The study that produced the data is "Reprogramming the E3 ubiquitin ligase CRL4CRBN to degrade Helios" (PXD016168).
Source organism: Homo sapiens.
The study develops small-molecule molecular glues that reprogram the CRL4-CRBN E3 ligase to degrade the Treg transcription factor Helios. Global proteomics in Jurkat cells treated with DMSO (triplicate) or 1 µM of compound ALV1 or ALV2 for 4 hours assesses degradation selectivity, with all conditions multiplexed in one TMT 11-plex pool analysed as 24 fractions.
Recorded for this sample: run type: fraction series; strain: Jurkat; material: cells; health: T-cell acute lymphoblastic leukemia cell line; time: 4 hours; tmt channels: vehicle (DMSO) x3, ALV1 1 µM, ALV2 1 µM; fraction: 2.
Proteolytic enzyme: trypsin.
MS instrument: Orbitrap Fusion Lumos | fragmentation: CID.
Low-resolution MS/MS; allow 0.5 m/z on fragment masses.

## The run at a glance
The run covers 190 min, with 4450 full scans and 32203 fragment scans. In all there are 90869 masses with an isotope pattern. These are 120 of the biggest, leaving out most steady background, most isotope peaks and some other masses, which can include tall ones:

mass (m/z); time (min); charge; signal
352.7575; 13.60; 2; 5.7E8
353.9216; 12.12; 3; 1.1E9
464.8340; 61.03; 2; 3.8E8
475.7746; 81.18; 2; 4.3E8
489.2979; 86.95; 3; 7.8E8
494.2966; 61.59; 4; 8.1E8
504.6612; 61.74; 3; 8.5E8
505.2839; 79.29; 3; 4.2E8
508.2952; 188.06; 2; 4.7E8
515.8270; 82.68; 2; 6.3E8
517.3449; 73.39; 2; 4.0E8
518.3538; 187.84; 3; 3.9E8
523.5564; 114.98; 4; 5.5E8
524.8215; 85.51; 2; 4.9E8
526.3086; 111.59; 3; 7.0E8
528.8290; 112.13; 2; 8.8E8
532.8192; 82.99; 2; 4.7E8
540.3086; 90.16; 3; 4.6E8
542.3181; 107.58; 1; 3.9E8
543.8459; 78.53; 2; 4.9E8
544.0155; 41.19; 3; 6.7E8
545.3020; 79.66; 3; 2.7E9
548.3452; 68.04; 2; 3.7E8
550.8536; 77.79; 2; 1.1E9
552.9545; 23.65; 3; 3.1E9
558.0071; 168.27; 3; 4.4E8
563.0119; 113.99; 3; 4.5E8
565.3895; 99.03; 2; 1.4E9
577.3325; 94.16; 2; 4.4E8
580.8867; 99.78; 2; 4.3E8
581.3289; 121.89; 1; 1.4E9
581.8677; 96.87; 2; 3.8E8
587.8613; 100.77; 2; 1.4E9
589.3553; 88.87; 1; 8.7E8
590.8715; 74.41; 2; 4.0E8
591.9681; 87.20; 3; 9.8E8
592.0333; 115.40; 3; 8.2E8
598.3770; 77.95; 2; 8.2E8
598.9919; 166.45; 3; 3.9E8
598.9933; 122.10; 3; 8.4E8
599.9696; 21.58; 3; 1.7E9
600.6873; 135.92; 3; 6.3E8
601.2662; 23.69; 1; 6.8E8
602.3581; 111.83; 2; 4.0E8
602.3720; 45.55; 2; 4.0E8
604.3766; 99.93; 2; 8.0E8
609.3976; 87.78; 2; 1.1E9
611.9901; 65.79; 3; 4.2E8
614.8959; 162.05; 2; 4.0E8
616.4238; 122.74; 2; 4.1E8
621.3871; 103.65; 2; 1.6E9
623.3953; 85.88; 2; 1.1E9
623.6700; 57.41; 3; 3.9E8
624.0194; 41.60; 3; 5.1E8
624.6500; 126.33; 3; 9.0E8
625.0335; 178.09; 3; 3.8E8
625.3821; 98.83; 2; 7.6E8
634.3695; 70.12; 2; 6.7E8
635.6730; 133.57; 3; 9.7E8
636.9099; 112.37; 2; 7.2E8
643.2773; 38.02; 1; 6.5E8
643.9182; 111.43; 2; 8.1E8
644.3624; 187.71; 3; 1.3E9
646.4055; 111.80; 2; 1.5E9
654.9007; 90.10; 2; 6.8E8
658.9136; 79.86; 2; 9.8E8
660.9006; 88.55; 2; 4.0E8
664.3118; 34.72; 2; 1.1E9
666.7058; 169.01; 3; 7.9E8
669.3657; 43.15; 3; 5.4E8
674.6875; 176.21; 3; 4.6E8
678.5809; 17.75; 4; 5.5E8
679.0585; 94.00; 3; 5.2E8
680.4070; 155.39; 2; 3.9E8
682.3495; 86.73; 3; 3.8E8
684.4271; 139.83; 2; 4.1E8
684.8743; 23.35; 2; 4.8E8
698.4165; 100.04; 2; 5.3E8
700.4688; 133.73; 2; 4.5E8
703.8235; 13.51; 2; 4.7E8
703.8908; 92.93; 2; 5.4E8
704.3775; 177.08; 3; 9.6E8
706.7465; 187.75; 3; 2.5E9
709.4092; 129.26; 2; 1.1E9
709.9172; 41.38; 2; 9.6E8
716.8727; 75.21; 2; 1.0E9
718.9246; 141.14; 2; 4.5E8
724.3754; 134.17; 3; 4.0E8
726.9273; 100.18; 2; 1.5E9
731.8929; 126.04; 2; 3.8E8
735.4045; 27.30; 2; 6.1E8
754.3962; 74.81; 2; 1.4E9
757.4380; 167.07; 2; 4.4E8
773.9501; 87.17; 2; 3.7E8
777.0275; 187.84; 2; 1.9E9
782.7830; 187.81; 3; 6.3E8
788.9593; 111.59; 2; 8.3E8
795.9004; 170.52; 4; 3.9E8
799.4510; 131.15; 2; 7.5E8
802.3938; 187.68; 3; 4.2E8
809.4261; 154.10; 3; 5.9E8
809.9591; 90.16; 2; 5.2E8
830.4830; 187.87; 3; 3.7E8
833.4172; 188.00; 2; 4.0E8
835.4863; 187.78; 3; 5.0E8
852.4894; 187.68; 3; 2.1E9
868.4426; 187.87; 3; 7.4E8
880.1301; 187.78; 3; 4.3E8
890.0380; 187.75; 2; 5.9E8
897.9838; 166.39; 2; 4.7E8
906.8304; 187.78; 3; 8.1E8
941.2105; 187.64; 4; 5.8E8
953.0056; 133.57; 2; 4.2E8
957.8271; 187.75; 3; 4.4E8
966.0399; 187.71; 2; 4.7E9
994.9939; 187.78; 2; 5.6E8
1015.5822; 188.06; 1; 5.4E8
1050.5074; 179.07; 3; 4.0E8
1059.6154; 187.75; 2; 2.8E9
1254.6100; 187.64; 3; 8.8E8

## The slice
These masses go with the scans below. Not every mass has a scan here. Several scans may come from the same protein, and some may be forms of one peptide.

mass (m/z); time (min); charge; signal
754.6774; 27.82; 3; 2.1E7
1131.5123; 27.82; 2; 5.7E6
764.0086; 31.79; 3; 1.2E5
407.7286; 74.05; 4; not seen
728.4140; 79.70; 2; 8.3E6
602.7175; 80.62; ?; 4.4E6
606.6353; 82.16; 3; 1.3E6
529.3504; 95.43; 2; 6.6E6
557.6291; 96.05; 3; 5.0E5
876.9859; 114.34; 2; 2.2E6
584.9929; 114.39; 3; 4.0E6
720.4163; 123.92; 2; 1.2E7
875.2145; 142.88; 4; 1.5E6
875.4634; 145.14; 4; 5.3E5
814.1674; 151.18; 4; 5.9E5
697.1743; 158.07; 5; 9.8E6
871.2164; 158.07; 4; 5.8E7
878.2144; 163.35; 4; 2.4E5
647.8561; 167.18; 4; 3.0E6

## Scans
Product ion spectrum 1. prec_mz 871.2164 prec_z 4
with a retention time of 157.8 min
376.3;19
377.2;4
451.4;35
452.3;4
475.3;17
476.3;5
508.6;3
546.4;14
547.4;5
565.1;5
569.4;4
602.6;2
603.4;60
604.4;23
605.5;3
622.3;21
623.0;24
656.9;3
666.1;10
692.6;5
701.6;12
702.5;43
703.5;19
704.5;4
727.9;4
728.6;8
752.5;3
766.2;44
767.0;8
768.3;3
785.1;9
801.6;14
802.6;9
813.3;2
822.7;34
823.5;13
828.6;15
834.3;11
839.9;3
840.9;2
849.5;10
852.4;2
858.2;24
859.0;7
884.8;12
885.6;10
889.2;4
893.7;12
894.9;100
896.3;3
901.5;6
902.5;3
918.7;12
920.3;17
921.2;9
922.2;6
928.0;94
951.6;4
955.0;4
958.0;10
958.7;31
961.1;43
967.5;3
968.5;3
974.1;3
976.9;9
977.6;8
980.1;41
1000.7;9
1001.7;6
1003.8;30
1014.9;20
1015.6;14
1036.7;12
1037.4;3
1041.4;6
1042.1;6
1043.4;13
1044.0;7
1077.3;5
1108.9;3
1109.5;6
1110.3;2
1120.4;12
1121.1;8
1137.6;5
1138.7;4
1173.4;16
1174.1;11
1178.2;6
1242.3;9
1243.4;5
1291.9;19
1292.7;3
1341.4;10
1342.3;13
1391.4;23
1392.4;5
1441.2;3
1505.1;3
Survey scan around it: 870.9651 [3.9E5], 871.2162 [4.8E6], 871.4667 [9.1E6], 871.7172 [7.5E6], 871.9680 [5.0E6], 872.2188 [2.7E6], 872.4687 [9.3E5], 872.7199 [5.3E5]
Suggested sequence: [+229.1629]-RLEASDGGLDSAELAAELGMEHQAVVGAVK[+229.1629] [0.99]
From: Phenylalanine--tRNA ligase alpha subunit (FARSA, Q9Y285)
Ion assignments: {"y1": 376.3, "y2": 475.3, "y3": 546.4, "y4": 603.4, "y5": 702.5, "y6": 801.6, "y8": 1000.7, "y9": 1137.6, "y9^2": 569.4, "y16^2": 920.3, "y17^2": 976.9, "y20^2": 1120.4, "b6": 901.5, "b6^2": 451.4, "b8": 1015.6, "b10^2": 622.3, "b11^2": 666.1, "b12^2": 701.6, "b13^2": 766.2, "b14^2": 822.7, "b15^2": 858.2, "b16^2": 893.7, "b17^2": 958.0, "b18^2": 1014.9, "b19^2": 1043.4, "b21^2": 1173.4, "b24^2": 1341.4, "y15^2 or b16-18^2": 884.8, "y1 13C": 377.2, "y2 13C": 476.3, "y3 13C": 547.4, "y4 13C": 604.4, "y5 13C": 703.5, "y6 13C": 802.6, "b6 13C": 902.5, "y8 13C": 1001.7, "y9 13C": 1138.7}

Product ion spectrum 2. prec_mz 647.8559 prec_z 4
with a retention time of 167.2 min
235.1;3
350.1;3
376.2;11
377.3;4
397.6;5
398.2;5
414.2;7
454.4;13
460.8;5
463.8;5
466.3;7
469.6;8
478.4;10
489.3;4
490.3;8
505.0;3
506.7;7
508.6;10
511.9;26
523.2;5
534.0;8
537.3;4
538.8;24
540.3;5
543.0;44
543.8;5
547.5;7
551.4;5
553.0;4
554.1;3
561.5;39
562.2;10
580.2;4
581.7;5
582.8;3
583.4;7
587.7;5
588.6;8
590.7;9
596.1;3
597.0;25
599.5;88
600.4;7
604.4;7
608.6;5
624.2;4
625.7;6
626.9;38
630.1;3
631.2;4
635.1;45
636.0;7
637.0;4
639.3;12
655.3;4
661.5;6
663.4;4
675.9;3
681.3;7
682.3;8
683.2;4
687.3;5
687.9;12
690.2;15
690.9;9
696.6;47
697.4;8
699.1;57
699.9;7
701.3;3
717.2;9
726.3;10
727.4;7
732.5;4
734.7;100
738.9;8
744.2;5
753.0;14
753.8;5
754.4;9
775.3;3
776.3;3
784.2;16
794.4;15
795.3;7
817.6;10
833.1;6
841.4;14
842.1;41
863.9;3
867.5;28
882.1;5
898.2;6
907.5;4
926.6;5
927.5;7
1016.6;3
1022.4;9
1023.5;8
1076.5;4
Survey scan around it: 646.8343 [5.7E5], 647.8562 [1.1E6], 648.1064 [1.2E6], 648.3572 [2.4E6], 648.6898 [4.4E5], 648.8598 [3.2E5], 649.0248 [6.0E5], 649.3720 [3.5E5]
Suggested sequence: NHTSALGLLDVAQALEQNHSLK[+229.1629] [0.99]
From: Capping protein, Arp2/3 and myosin-I linker protein 2 (CARMIL2, Q6F5E8)
Ion assignments: {"y1": 376.2, "y2": 489.3, "y6^2": 478.4, "y7^2": 543.0, "y9^2": 635.1, "y10^2": 699.1, "y11^2": 734.7, "y12^2": 784.2, "y13^2": 841.4, "y18^3": 717.2, "b6": 624.2, "b7": 681.3, "b8": 794.4, "b9": 907.5, "b9^2": 454.4, "b10": 1022.4, "b10^2": 511.9, "b12^2": 597.0, "b14^2": 696.6, "b15^2": 753.0, "b16^2": 817.6, "b11^2 or y13^3": 561.5, "b8 13C": 795.3}

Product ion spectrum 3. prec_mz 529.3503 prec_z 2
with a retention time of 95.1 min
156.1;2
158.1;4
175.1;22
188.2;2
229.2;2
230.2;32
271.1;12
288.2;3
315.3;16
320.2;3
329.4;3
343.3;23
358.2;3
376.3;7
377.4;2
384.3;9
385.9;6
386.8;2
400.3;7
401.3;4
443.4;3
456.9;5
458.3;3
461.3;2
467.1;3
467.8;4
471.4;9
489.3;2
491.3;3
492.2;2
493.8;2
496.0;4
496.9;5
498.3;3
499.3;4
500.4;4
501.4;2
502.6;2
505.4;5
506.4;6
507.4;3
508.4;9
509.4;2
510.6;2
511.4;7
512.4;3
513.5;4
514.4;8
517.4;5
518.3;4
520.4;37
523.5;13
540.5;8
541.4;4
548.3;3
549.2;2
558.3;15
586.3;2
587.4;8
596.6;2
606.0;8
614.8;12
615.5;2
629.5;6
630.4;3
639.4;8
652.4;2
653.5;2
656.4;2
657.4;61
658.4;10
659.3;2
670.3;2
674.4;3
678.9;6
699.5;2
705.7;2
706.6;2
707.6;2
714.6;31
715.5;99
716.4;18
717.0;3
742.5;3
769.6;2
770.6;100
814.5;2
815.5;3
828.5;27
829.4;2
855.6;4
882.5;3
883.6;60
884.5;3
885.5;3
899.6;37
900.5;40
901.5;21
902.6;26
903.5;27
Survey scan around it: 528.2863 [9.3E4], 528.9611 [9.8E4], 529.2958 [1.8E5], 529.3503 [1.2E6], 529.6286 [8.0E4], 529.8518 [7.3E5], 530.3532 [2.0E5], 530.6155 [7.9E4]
Suggested sequence: [+229.1629]-LGASVLLR [0.99]
From: Capping protein, Arp2/3 and myosin-I linker protein 2 (CARMIL2, Q6F5E8)
Ion assignments: {"y1": 175.1, "y2": 288.2, "y3": 401.3, "y4": 500.4, "y5": 587.4, "y7": 715.5, "b1": 343.3, "b2": 400.3, "b3": 471.4, "b4": 558.3, "b5": 657.4, "b6": 770.6, "b7": 883.6, "y1-17": 158.1, "y2-17": 271.1, "y3-17": 384.3, "b5-18": 639.4, "a1": 315.3, "a3": 443.4, "precursor-18^2": 520.4, "y7 13C": 716.4, "b7 13C": 884.5}

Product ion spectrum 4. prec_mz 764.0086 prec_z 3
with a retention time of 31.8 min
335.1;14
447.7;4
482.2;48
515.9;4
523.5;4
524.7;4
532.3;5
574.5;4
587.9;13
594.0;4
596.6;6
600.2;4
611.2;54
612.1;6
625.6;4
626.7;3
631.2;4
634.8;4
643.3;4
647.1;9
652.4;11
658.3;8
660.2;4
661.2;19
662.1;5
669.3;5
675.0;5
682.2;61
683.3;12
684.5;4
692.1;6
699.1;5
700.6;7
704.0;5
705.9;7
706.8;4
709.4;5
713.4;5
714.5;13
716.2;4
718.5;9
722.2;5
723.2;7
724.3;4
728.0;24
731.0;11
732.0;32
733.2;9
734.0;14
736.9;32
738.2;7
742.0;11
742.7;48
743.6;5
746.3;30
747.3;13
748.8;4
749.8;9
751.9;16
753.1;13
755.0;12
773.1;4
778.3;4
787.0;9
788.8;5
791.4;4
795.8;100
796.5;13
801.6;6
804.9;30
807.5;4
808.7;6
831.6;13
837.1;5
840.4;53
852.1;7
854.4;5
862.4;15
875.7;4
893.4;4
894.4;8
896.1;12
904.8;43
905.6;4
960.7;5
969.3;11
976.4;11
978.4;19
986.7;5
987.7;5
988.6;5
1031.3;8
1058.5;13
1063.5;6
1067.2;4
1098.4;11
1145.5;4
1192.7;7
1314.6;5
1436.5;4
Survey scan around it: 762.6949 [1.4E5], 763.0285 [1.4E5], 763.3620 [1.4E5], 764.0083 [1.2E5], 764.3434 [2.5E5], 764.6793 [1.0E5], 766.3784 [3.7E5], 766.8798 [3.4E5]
Suggested sequence: [+229.1629]-ATGTSSGANSEES[+27.9949]TAAEFC[+57.0215]R [0.90]
From: Stromal interaction molecule 1 (STIM1, Q13586)
Ion assignments: {"y2": 335.1, "y3": 482.2, "y4": 611.2, "y5": 682.2, "y7": 854.4, "y8": 969.3, "y9": 1098.4, "y11": 1314.6, "b7": 791.4, "b8": 862.4, "b9": 976.4, "b10": 1063.5, "b12^2": 661.2, "b13": 1436.5, "b15^2": 804.9, "b16^2": 840.4, "b17^2": 904.8, "b18^2": 978.4, "b19^2": 1058.5, "b11-18^2": 587.9, "b12-18^2": 652.4, "b15-18^2": 795.8, "b17-18^2": 896.1, "y4 13C": 612.1, "y5 13C": 683.3}

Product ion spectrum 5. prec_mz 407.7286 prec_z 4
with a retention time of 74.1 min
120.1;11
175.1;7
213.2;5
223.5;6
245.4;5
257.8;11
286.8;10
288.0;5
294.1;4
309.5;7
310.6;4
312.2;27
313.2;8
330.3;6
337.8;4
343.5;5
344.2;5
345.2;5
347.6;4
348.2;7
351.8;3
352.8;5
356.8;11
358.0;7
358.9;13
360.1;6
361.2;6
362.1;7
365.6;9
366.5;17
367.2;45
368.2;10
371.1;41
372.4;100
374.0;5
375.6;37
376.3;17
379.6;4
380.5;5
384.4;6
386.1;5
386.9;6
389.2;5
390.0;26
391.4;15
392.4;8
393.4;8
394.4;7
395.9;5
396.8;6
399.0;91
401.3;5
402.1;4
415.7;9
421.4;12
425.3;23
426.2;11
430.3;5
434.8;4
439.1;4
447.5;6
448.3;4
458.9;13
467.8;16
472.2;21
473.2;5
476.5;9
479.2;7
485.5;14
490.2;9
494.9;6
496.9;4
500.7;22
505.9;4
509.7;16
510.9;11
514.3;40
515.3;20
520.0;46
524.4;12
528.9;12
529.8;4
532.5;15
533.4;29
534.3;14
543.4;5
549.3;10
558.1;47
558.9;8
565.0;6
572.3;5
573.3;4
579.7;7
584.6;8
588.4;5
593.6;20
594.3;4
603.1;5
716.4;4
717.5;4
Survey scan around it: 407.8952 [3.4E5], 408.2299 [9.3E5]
Suggested sequence: [+229.1629]-HFPTTVGSFLHR [0.99]
From: Malignant fibrous histiocytoma-amplified sequence 1 (MFHAS1, Q9Y4C4)
Ion assignments: {"y1": 175.1, "y2": 312.2, "y3": 425.3, "y4": 572.3, "y4^2": 286.8, "y6": 716.4, "y6^2": 358.9, "y8^2": 458.9, "y10^2": 558.1, "y10^3": 372.4, "b1": 367.2, "b2": 514.3, "b2^2": 257.8, "b4^2": 356.8, "b8^2": 528.9, "b7-18^2": 476.5, "b8-18^2": 520.0, "b7^2 or b11^3": 485.5, "imm(F)": 120.1, "b1 13C": 368.2}

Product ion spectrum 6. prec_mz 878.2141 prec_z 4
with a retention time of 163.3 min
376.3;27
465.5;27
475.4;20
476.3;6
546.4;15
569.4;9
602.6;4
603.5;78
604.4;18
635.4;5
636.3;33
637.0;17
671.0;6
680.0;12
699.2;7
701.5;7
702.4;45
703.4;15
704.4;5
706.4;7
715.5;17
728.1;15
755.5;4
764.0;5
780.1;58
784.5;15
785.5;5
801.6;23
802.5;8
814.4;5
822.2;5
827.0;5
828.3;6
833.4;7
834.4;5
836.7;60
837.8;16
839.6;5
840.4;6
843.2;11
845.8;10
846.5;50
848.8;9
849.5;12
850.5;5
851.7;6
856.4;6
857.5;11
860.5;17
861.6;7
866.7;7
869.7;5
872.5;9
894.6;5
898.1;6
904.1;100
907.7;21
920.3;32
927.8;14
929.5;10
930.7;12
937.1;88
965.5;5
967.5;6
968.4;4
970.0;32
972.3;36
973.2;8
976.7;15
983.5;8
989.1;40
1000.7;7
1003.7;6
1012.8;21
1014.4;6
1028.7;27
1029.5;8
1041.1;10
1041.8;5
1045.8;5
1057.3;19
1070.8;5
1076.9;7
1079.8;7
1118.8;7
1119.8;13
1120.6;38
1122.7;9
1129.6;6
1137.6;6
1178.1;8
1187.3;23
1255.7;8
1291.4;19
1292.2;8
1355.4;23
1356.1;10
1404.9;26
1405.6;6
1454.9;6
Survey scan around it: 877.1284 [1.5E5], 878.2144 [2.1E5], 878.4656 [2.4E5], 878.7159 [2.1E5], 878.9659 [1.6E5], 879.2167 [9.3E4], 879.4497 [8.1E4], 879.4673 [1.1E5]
Compared with scan 1, this peptide measures about 27.99 Da heavier. The peaks in common include that scan's y4, y5, y6, y8, y9, y9^2, y16^2 and y17^2. Shifted by that mass, divided by the ion's charge: scan 1's b6 to 929.5, b6^2 to 465.5, b10^2 to 636.3, b11^2 to 680.0, b12^2 to 715.5.
Suggested sequence: [+229.1629]-RLEAS[+27.9949]DGGLDSAELAAELGMEHQAVVGAVK[+229.1629] [0.80]; other [0.20]
From: Phenylalanine--tRNA ligase alpha subunit (FARSA, Q9Y285), if the peptide is right
Ion assignments: {"y1": 376.3, "y2": 475.4, "y3": 546.4, "y4": 603.5, "y5": 702.4, "y6": 801.6, "y7": 872.5, "y8": 1000.7, "y9": 1137.6, "y9^2": 569.4, "y12": 1454.9, "y12^2": 728.1, "y16^2": 920.3, "y17^2": 976.7, "y18^2": 1041.1, "y24^2": 1291.4, "b5": 814.4, "b6": 929.5, "b6^2": 465.5, "b10^2": 636.3, "b11^2": 680.0, "b12^2": 715.5, "b13^2": 780.1, "b14^2": 836.7, "b16^2": 907.7, "b17^2": 972.3, "b18^2": 1028.7, "b19^2": 1057.3, "b20^2": 1122.7, "b21^2": 1187.3, "b22^2": 1255.7, "b24^2": 1355.4, "b24^3": 904.1, "b25^2": 1404.9, "b25^3": 937.1, "b26^3": 970.0, "b27^3": 989.1, "b28^3": 1012.8, "y6-17 or y13^2": 784.5, "y2 13C": 476.3, "y4 13C": 604.4, "y5 13C": 703.4, "y6 13C": 802.5}

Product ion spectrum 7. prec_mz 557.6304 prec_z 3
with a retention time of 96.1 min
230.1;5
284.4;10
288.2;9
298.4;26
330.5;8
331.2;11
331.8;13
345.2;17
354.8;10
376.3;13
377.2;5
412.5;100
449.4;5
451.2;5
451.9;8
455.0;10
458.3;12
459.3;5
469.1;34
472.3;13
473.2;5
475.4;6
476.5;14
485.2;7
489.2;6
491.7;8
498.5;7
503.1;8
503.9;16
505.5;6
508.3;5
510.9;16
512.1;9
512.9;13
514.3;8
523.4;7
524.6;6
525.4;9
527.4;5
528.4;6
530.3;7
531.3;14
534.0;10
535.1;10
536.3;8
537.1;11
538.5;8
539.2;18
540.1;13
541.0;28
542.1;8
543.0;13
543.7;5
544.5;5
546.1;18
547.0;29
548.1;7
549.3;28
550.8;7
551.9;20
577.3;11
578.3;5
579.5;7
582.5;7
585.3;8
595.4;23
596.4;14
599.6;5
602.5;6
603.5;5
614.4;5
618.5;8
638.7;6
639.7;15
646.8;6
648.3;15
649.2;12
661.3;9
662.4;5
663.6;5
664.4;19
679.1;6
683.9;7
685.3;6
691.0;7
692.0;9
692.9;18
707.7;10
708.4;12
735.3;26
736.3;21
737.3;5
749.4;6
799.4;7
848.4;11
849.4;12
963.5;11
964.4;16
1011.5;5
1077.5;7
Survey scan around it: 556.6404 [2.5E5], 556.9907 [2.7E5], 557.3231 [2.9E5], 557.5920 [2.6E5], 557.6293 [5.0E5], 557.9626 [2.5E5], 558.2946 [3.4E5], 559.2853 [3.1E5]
Suggested sequence: [+229.1629]-DLHLDLSAC[+57.0215]ELR [0.99]
From: Capping protein, Arp2/3 and myosin-I linker protein 2 (CARMIL2, Q6F5E8)
Ion assignments: {"y2": 288.2, "y4": 577.3, "y5": 648.3, "y6": 735.3, "y7": 848.4, "y8": 963.5, "b1": 345.2, "b2": 458.3, "b3": 595.4, "b3^2": 298.4, "b4": 708.4, "b4^2": 354.8, "b5^2": 412.5, "b6^2": 469.1, "precursor-18^3": 551.9, "b2 13C": 459.3, "y4 13C": 578.3}

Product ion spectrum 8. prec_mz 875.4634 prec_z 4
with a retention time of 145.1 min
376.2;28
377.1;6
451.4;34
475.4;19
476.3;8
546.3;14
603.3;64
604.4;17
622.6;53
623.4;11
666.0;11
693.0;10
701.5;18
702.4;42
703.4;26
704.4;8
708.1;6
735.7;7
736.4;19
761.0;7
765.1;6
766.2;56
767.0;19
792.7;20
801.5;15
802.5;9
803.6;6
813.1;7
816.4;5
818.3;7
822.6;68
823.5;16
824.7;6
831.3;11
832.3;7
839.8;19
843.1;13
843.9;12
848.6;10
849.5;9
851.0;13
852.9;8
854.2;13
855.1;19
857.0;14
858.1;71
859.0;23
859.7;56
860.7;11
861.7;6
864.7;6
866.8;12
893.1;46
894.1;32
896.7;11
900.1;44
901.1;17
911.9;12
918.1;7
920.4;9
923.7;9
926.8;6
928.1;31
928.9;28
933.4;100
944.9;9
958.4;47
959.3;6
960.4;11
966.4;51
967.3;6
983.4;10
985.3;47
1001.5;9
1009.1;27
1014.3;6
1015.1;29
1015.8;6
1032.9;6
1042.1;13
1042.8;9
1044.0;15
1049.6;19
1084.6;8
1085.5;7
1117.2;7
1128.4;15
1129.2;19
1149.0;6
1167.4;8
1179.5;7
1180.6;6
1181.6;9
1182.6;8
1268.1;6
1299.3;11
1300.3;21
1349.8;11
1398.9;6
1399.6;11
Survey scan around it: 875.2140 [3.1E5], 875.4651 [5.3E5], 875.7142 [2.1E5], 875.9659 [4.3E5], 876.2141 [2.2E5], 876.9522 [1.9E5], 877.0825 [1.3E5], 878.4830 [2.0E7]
Suggested sequence: [+229.1629]-RLEASDGGLDSAELAAELGM[+15.9949]EHQAVVGAVK[+229.1629] picked at isotope +1 [0.45]; [+229.1629]-RLEASDGGLDSAELAAELGM[+15.9949]EHQ[+0.9840]AVVGAVK[+229.1629] [0.30]; other [0.25]
Deamidation and a 13C precursor both add about 1 Da.
From: Phenylalanine--tRNA ligase alpha subunit (FARSA, Q9Y285), if the peptide is right
Ion assignments, taking the likeliest candidate: {"y1": 376.2, "y2": 475.4, "y3": 546.3, "y4": 603.3, "y5": 702.4, "y6": 801.5, "y14^2": 857.0, "y16^2": 928.1, "y19^2": 1084.6, "y20^2": 1128.4, "y24^2": 1299.3, "b6^2": 451.4, "b10^2": 622.6, "b11^2": 666.0, "b12^2": 701.5, "b13^2": 766.2, "b14^2": 822.6, "b15^2": 858.1, "b21^2": 1181.6, "b24^3": 900.1, "b25^2": 1398.9, "b7 or b17^2": 958.4, "y1 13C": 377.1, "y2 13C": 476.3, "y4 13C": 604.4, "y6 13C": 802.5}

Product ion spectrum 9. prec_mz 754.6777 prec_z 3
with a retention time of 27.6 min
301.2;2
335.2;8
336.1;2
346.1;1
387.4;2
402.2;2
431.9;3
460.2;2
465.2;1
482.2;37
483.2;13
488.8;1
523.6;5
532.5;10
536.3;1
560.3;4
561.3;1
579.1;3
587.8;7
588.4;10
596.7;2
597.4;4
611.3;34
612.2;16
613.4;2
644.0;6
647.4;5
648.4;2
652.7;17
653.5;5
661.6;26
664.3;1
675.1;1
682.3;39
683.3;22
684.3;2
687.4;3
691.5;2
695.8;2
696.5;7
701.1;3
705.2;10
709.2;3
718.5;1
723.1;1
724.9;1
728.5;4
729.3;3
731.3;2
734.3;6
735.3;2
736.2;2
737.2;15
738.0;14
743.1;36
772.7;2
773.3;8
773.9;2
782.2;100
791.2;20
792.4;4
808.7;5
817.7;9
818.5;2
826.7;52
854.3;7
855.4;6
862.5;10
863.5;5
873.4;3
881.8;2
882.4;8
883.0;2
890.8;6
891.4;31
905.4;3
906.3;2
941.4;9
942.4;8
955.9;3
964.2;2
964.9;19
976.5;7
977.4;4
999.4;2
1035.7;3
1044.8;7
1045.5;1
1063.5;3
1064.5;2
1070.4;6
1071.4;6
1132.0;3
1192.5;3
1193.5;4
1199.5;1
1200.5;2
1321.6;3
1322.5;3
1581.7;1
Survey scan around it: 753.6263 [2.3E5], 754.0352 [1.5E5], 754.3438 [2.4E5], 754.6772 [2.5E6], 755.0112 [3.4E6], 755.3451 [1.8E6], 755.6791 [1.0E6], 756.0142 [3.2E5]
Relative to scan 4, the neutral mass is about 27.99 Da lighter. Recurring here: that scan's b9, b10, b12^2, y2, y3, y4, y5 and y7. Shifted by that mass, divided by the ion's charge: scan 4's b15^2 to 791.2, b16^2 to 826.7, y8 to 941.4, y9 to 1070.4.
Suggested sequence: [+229.1629]-ATGTSSGANSEESTAAEFC[+57.0215]R [0.99]
From: Stromal interaction molecule 1 (STIM1, Q13586)
Ion assignments: {"y2": 335.2, "y3": 482.2, "y4": 611.3, "y5": 682.3, "y7": 854.3, "y8": 941.4, "y9": 1070.4, "y10": 1199.5, "y11^2": 644.0, "b1": 301.2, "b2": 402.2, "b4": 560.3, "b5": 647.4, "b6": 734.3, "b8": 862.5, "b9": 976.5, "b10": 1063.5, "b10^2": 532.5, "b11": 1192.5, "b11^2": 596.7, "b12": 1321.6, "b12^2": 661.6, "b13^2": 705.2, "b15^2": 791.2, "b16^2": 826.7, "b18^2": 964.9, "b11-18^2": 587.8, "b15-18^2": 782.2, "y3 13C": 483.2, "b4 13C": 561.3, "y4 13C": 612.2, "b5 13C": 648.4, "y5 13C": 683.3, "b8 13C": 863.5, "b9 13C": 977.4}

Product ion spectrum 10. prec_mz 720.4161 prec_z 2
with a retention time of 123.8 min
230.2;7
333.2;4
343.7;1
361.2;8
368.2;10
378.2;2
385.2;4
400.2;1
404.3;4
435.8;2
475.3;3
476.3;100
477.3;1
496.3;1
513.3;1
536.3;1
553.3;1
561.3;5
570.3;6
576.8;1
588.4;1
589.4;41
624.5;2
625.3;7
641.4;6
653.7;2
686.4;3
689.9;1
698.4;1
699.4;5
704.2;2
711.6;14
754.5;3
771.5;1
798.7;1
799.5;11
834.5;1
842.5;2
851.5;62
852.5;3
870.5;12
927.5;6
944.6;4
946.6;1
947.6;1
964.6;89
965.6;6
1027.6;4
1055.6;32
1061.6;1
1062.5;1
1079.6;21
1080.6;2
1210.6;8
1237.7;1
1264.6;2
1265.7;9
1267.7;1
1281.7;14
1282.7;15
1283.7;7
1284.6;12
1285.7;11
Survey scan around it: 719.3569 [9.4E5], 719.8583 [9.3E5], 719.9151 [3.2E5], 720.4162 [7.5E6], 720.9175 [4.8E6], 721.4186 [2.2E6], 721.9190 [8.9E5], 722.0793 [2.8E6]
Suggested sequence: [+229.1629]-MDLPLAGQPLR [0.99]
From: Capping protein, Arp2/3 and myosin-I linker protein 2 (CARMIL2, Q6F5E8)
Ion assignments: {"y3": 385.2, "y4": 513.3, "y5": 570.3, "y6": 641.4, "y7": 754.5, "y8": 851.5, "y9": 964.6, "y10": 1079.6, "b1": 361.2, "b2": 476.3, "b3": 589.4, "b4": 686.4, "b5": 799.5, "b6": 870.5, "b7": 927.5, "b8": 1055.6, "b10": 1265.7, "y3-17": 368.2, "y6-17": 624.5, "a1": 333.2, "a3": 561.3, "a8": 1027.6, "precursor-18^2": 711.6, "b2 13C": 477.3, "y9 13C": 965.6, "y10 13C": 1080.6}

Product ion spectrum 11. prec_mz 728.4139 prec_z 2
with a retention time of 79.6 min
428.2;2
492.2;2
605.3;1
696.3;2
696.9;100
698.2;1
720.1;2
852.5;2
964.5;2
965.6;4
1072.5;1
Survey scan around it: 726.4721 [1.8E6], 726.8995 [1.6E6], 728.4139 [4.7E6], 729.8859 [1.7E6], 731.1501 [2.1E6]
Suggested sequence: [+229.1629]-M[+15.9949]DLPLAGQPLR [0.60]; other [0.40]
From: Capping protein, Arp2/3 and myosin-I linker protein 2 (CARMIL2, Q6F5E8), if the peptide is right
Ion assignments: {"b3": 605.3}

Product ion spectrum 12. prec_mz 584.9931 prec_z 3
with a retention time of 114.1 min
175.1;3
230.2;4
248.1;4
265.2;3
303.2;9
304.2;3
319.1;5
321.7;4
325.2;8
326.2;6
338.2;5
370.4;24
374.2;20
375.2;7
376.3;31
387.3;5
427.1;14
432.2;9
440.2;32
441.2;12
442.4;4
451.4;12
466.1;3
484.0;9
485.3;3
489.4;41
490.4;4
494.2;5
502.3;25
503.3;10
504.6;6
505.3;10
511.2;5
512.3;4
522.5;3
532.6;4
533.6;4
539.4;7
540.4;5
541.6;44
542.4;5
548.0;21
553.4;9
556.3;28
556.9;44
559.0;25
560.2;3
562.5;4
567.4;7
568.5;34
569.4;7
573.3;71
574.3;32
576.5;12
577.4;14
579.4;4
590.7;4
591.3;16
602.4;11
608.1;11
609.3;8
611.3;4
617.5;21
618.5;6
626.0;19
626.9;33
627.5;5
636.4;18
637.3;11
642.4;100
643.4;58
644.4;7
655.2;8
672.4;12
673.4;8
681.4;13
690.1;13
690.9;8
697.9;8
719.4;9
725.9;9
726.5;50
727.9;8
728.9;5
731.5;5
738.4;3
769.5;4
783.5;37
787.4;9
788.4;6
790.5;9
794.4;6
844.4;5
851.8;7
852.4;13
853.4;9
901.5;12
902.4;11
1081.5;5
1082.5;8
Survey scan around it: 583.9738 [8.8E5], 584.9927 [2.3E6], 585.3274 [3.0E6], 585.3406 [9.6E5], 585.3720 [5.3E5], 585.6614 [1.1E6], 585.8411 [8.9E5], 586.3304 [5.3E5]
Suggested sequence: [+229.1629]-AMPLPLNDVAQAQR [0.99]
From: Capping protein, Arp2/3 and myosin-I linker protein 2 (CARMIL2, Q6F5E8)
Ion assignments: {"y1": 175.1, "y2": 303.2, "y3": 374.2, "y4": 502.3, "y5": 573.3, "y6": 672.4, "y7": 787.4, "y8": 901.5, "y8^2": 451.4, "b2": 432.2, "b4": 642.4, "b6": 852.4, "b7^2": 484.0, "b8": 1081.5, "b8^2": 541.6, "b12^2": 725.9, "b10-18^2": 617.5, "b11-18^2": 681.4, "y10^2 or y5-17": 556.3, "y3 13C": 375.2, "y4 13C": 503.3, "y5 13C": 574.3, "b6 13C": 853.4}

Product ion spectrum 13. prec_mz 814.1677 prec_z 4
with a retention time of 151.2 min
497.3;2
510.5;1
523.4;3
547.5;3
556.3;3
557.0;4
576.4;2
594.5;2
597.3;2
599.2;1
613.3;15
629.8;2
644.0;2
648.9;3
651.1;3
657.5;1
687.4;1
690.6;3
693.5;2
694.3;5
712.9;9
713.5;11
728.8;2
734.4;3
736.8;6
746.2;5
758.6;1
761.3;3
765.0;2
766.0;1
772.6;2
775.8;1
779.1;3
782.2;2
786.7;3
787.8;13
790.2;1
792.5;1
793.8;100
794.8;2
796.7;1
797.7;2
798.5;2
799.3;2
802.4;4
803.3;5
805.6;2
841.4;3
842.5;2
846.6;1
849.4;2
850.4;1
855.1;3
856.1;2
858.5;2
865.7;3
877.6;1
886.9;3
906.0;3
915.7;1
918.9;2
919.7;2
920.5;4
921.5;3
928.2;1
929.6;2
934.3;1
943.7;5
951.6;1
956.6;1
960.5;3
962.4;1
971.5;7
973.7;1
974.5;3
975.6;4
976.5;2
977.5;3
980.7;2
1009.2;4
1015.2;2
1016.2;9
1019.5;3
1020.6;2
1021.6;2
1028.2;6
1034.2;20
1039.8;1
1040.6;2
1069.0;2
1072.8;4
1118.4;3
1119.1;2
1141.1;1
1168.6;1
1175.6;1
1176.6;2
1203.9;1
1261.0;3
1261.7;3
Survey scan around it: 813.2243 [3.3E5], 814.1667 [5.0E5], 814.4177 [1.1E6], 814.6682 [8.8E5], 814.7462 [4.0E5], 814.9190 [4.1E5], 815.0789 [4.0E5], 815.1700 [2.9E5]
Suggested sequence: [+229.1629]-NETLDATHLAEFHQIEGVVADHGLTLGH [0.99]
From: Phenylalanine--tRNA ligase alpha subunit (FARSA, Q9Y285)
Ion assignments: {"y6": 597.3, "y7": 734.4, "y9": 920.5, "y10": 1019.5, "b5": 802.4, "b7": 974.5, "b14^3 or b9^2": 613.3, "b11^2 or b17^3": 712.9, "y10 13C": 1020.6}

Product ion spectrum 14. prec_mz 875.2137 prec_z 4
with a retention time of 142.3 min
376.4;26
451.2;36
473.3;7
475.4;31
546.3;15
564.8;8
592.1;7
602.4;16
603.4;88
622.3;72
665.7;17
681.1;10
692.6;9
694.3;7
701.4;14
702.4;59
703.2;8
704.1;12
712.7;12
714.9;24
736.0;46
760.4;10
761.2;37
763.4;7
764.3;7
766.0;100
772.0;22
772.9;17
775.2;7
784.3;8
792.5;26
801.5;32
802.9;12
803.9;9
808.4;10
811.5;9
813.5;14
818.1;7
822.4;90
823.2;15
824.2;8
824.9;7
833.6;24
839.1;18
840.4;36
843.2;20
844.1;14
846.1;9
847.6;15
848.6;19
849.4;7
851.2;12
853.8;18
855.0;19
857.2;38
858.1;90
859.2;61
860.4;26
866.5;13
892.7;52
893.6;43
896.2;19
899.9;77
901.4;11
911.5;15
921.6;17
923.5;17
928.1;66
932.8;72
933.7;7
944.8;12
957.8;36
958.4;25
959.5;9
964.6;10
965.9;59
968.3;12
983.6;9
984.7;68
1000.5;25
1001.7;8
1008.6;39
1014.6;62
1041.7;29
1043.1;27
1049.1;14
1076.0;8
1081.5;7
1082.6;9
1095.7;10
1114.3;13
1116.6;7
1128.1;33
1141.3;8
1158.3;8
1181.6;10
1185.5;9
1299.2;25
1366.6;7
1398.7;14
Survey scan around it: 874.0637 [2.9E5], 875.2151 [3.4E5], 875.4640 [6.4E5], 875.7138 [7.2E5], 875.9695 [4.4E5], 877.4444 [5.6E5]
Relative to scan 1, this peptide measures about 15.99 Da heavier. Recurring here: that scan's b19^2, y1, y2, y3, y4, y5, y6 and y8. Moved by the same mass, divided by the ion's charge: scan 1's y16^2 to 928.1, y17^2 to 984.7, y20^2 to 1128.1.
Suggested sequence: [+229.1629]-RLEASDGGLDSAELAAELGM[+15.9949]EHQAVVGAVK[+229.1629] [0.99]
From: Phenylalanine--tRNA ligase alpha subunit (FARSA, Q9Y285)
Ion assignments: {"y1": 376.4, "y2": 475.4, "y3": 546.3, "y4": 603.4, "y5": 702.4, "y6": 801.5, "y8": 1000.5, "y12^2": 736.0, "y13^2": 792.5, "y15^2": 892.7, "y16^2": 928.1, "y17^2": 984.7, "y18^2": 1049.1, "y20^2": 1128.1, "y21^2": 1185.5, "y24^2": 1299.2, "b6": 901.4, "b6^2": 451.2, "b9^2": 564.8, "b10^2": 622.3, "b12^2": 701.4, "b13^2": 766.0, "b14^2": 822.4, "b15^2": 858.1, "b18^2": 1014.6, "b19^2": 1043.1, "b20^2": 1116.6, "b24^3": 899.9, "b25^2": 1398.7, "b25^3": 932.8, "b26^3": 965.9, "b28^3": 1008.6, "y8-17": 983.6, "b17^2 or y27^3": 957.8, "y5 13C": 703.2, "y8 13C": 1001.7}

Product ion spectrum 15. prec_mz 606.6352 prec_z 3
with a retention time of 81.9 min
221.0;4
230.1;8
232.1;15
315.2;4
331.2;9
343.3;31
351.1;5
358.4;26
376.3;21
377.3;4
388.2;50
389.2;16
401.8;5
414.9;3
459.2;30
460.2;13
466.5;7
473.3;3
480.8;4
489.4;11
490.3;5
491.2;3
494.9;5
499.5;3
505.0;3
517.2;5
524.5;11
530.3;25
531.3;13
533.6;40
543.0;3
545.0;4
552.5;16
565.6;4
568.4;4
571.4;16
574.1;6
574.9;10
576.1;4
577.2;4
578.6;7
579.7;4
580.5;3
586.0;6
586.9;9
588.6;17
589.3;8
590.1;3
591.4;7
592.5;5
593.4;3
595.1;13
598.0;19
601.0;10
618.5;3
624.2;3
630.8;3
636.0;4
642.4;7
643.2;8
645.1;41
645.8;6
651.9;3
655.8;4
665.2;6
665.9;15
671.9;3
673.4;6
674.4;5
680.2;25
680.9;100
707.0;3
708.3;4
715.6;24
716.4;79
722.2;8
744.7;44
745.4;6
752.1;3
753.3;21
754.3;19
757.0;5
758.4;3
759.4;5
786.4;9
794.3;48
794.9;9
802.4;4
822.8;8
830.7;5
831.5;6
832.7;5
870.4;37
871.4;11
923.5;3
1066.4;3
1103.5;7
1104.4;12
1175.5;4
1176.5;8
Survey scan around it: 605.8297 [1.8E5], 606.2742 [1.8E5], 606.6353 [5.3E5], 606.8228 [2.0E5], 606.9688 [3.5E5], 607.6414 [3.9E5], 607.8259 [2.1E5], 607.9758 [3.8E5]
Suggested sequence: [+229.1629]-SPMQEEEDLAAGVGR [0.90]
From: Ubiquitin carboxyl-terminal hydrolase BAP1 (BAP1, Q92560)
Ion assignments: {"y2": 232.1, "y3": 331.2, "y4": 388.2, "y5": 459.2, "y5^2": 230.1, "y6": 530.3, "y7": 643.2, "y8": 758.4, "b4": 673.4, "b5": 802.4, "b8": 1175.5, "b8^2": 588.6, "b9^2": 645.1, "b10^2": 680.2, "b11^2": 715.6, "b12^2": 744.7, "b13^2": 794.3, "b14^2": 822.8, "precursor-18^3": 601.0, "y4 13C": 389.2}

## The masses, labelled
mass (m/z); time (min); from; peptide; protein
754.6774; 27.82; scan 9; [+229.1629]-ATGTSSGANSEESTAAEFC[+57.0215]R; STIM1
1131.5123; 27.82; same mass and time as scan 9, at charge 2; [+229.1629]-ATGTSSGANSEESTAAEFC[+57.0215]R; STIM1
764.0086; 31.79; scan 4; [+229.1629]-ATGTSSGANSEES[+27.9949]TAAEFC[+57.0215]R; STIM1
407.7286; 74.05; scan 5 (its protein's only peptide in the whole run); [+229.1629]-HFPTTVGSFLHR; MFHAS1 (rests on one peptide)
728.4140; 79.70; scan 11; [+229.1629]-M[+15.9949]DLPLAGQPLR (uncertain); CARMIL2, if the peptide is right
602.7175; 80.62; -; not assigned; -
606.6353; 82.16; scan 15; [+229.1629]-SPMQEEEDLAAGVGR; BAP1
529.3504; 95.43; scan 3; [+229.1629]-LGASVLLR; CARMIL2
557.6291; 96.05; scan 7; [+229.1629]-DLHLDLSAC[+57.0215]ELR; CARMIL2
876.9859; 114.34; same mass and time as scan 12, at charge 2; [+229.1629]-AMPLPLNDVAQAQR; CARMIL2
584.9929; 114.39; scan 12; [+229.1629]-AMPLPLNDVAQAQR; CARMIL2
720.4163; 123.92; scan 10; [+229.1629]-MDLPLAGQPLR; CARMIL2
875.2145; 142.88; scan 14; [+229.1629]-RLEASDGGLDSAELAAELGM[+15.9949]EHQAVVGAVK[+229.1629]; FARSA
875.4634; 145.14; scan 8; [+229.1629]-RLEASDGGLDSAELAAELGM[+15.9949]EHQAVVGAVK[+229.1629] picked at isotope +1 (only a guess); FARSA, if the peptide is right
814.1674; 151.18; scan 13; [+229.1629]-NETLDATHLAEFHQIEGVVADHGLTLGH; FARSA
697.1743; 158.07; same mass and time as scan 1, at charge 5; [+229.1629]-RLEASDGGLDSAELAAELGMEHQAVVGAVK[+229.1629]; FARSA
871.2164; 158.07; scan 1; [+229.1629]-RLEASDGGLDSAELAAELGMEHQAVVGAVK[+229.1629]; FARSA
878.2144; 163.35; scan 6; [+229.1629]-RLEAS[+27.9949]DGGLDSAELAAELGMEHQAVVGAVK[+229.1629] (uncertain); FARSA, if the peptide is right
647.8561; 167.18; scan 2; NHTSALGLLDVAQALEQNHSLK[+229.1629]; CARMIL2

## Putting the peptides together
- Scans 1, 13 and 14: 2 peptides of Phenylalanine--tRNA ligase alpha subunit (FARSA, Q9Y285). These scans cover residues 13-42 and 359-386 of its 508 residues. Scans 6 and 8 may belong here too.
- Scans 2, 3, 7, 10 and 12: 5 peptides of Capping protein, Arp2/3 and myosin-I linker protein 2 (CARMIL2, Q6F5E8). These scans cover residues 494-505, 596-603, 647-682 and 1007-1017 of its 1435 residues. Scan 11 may belong here too.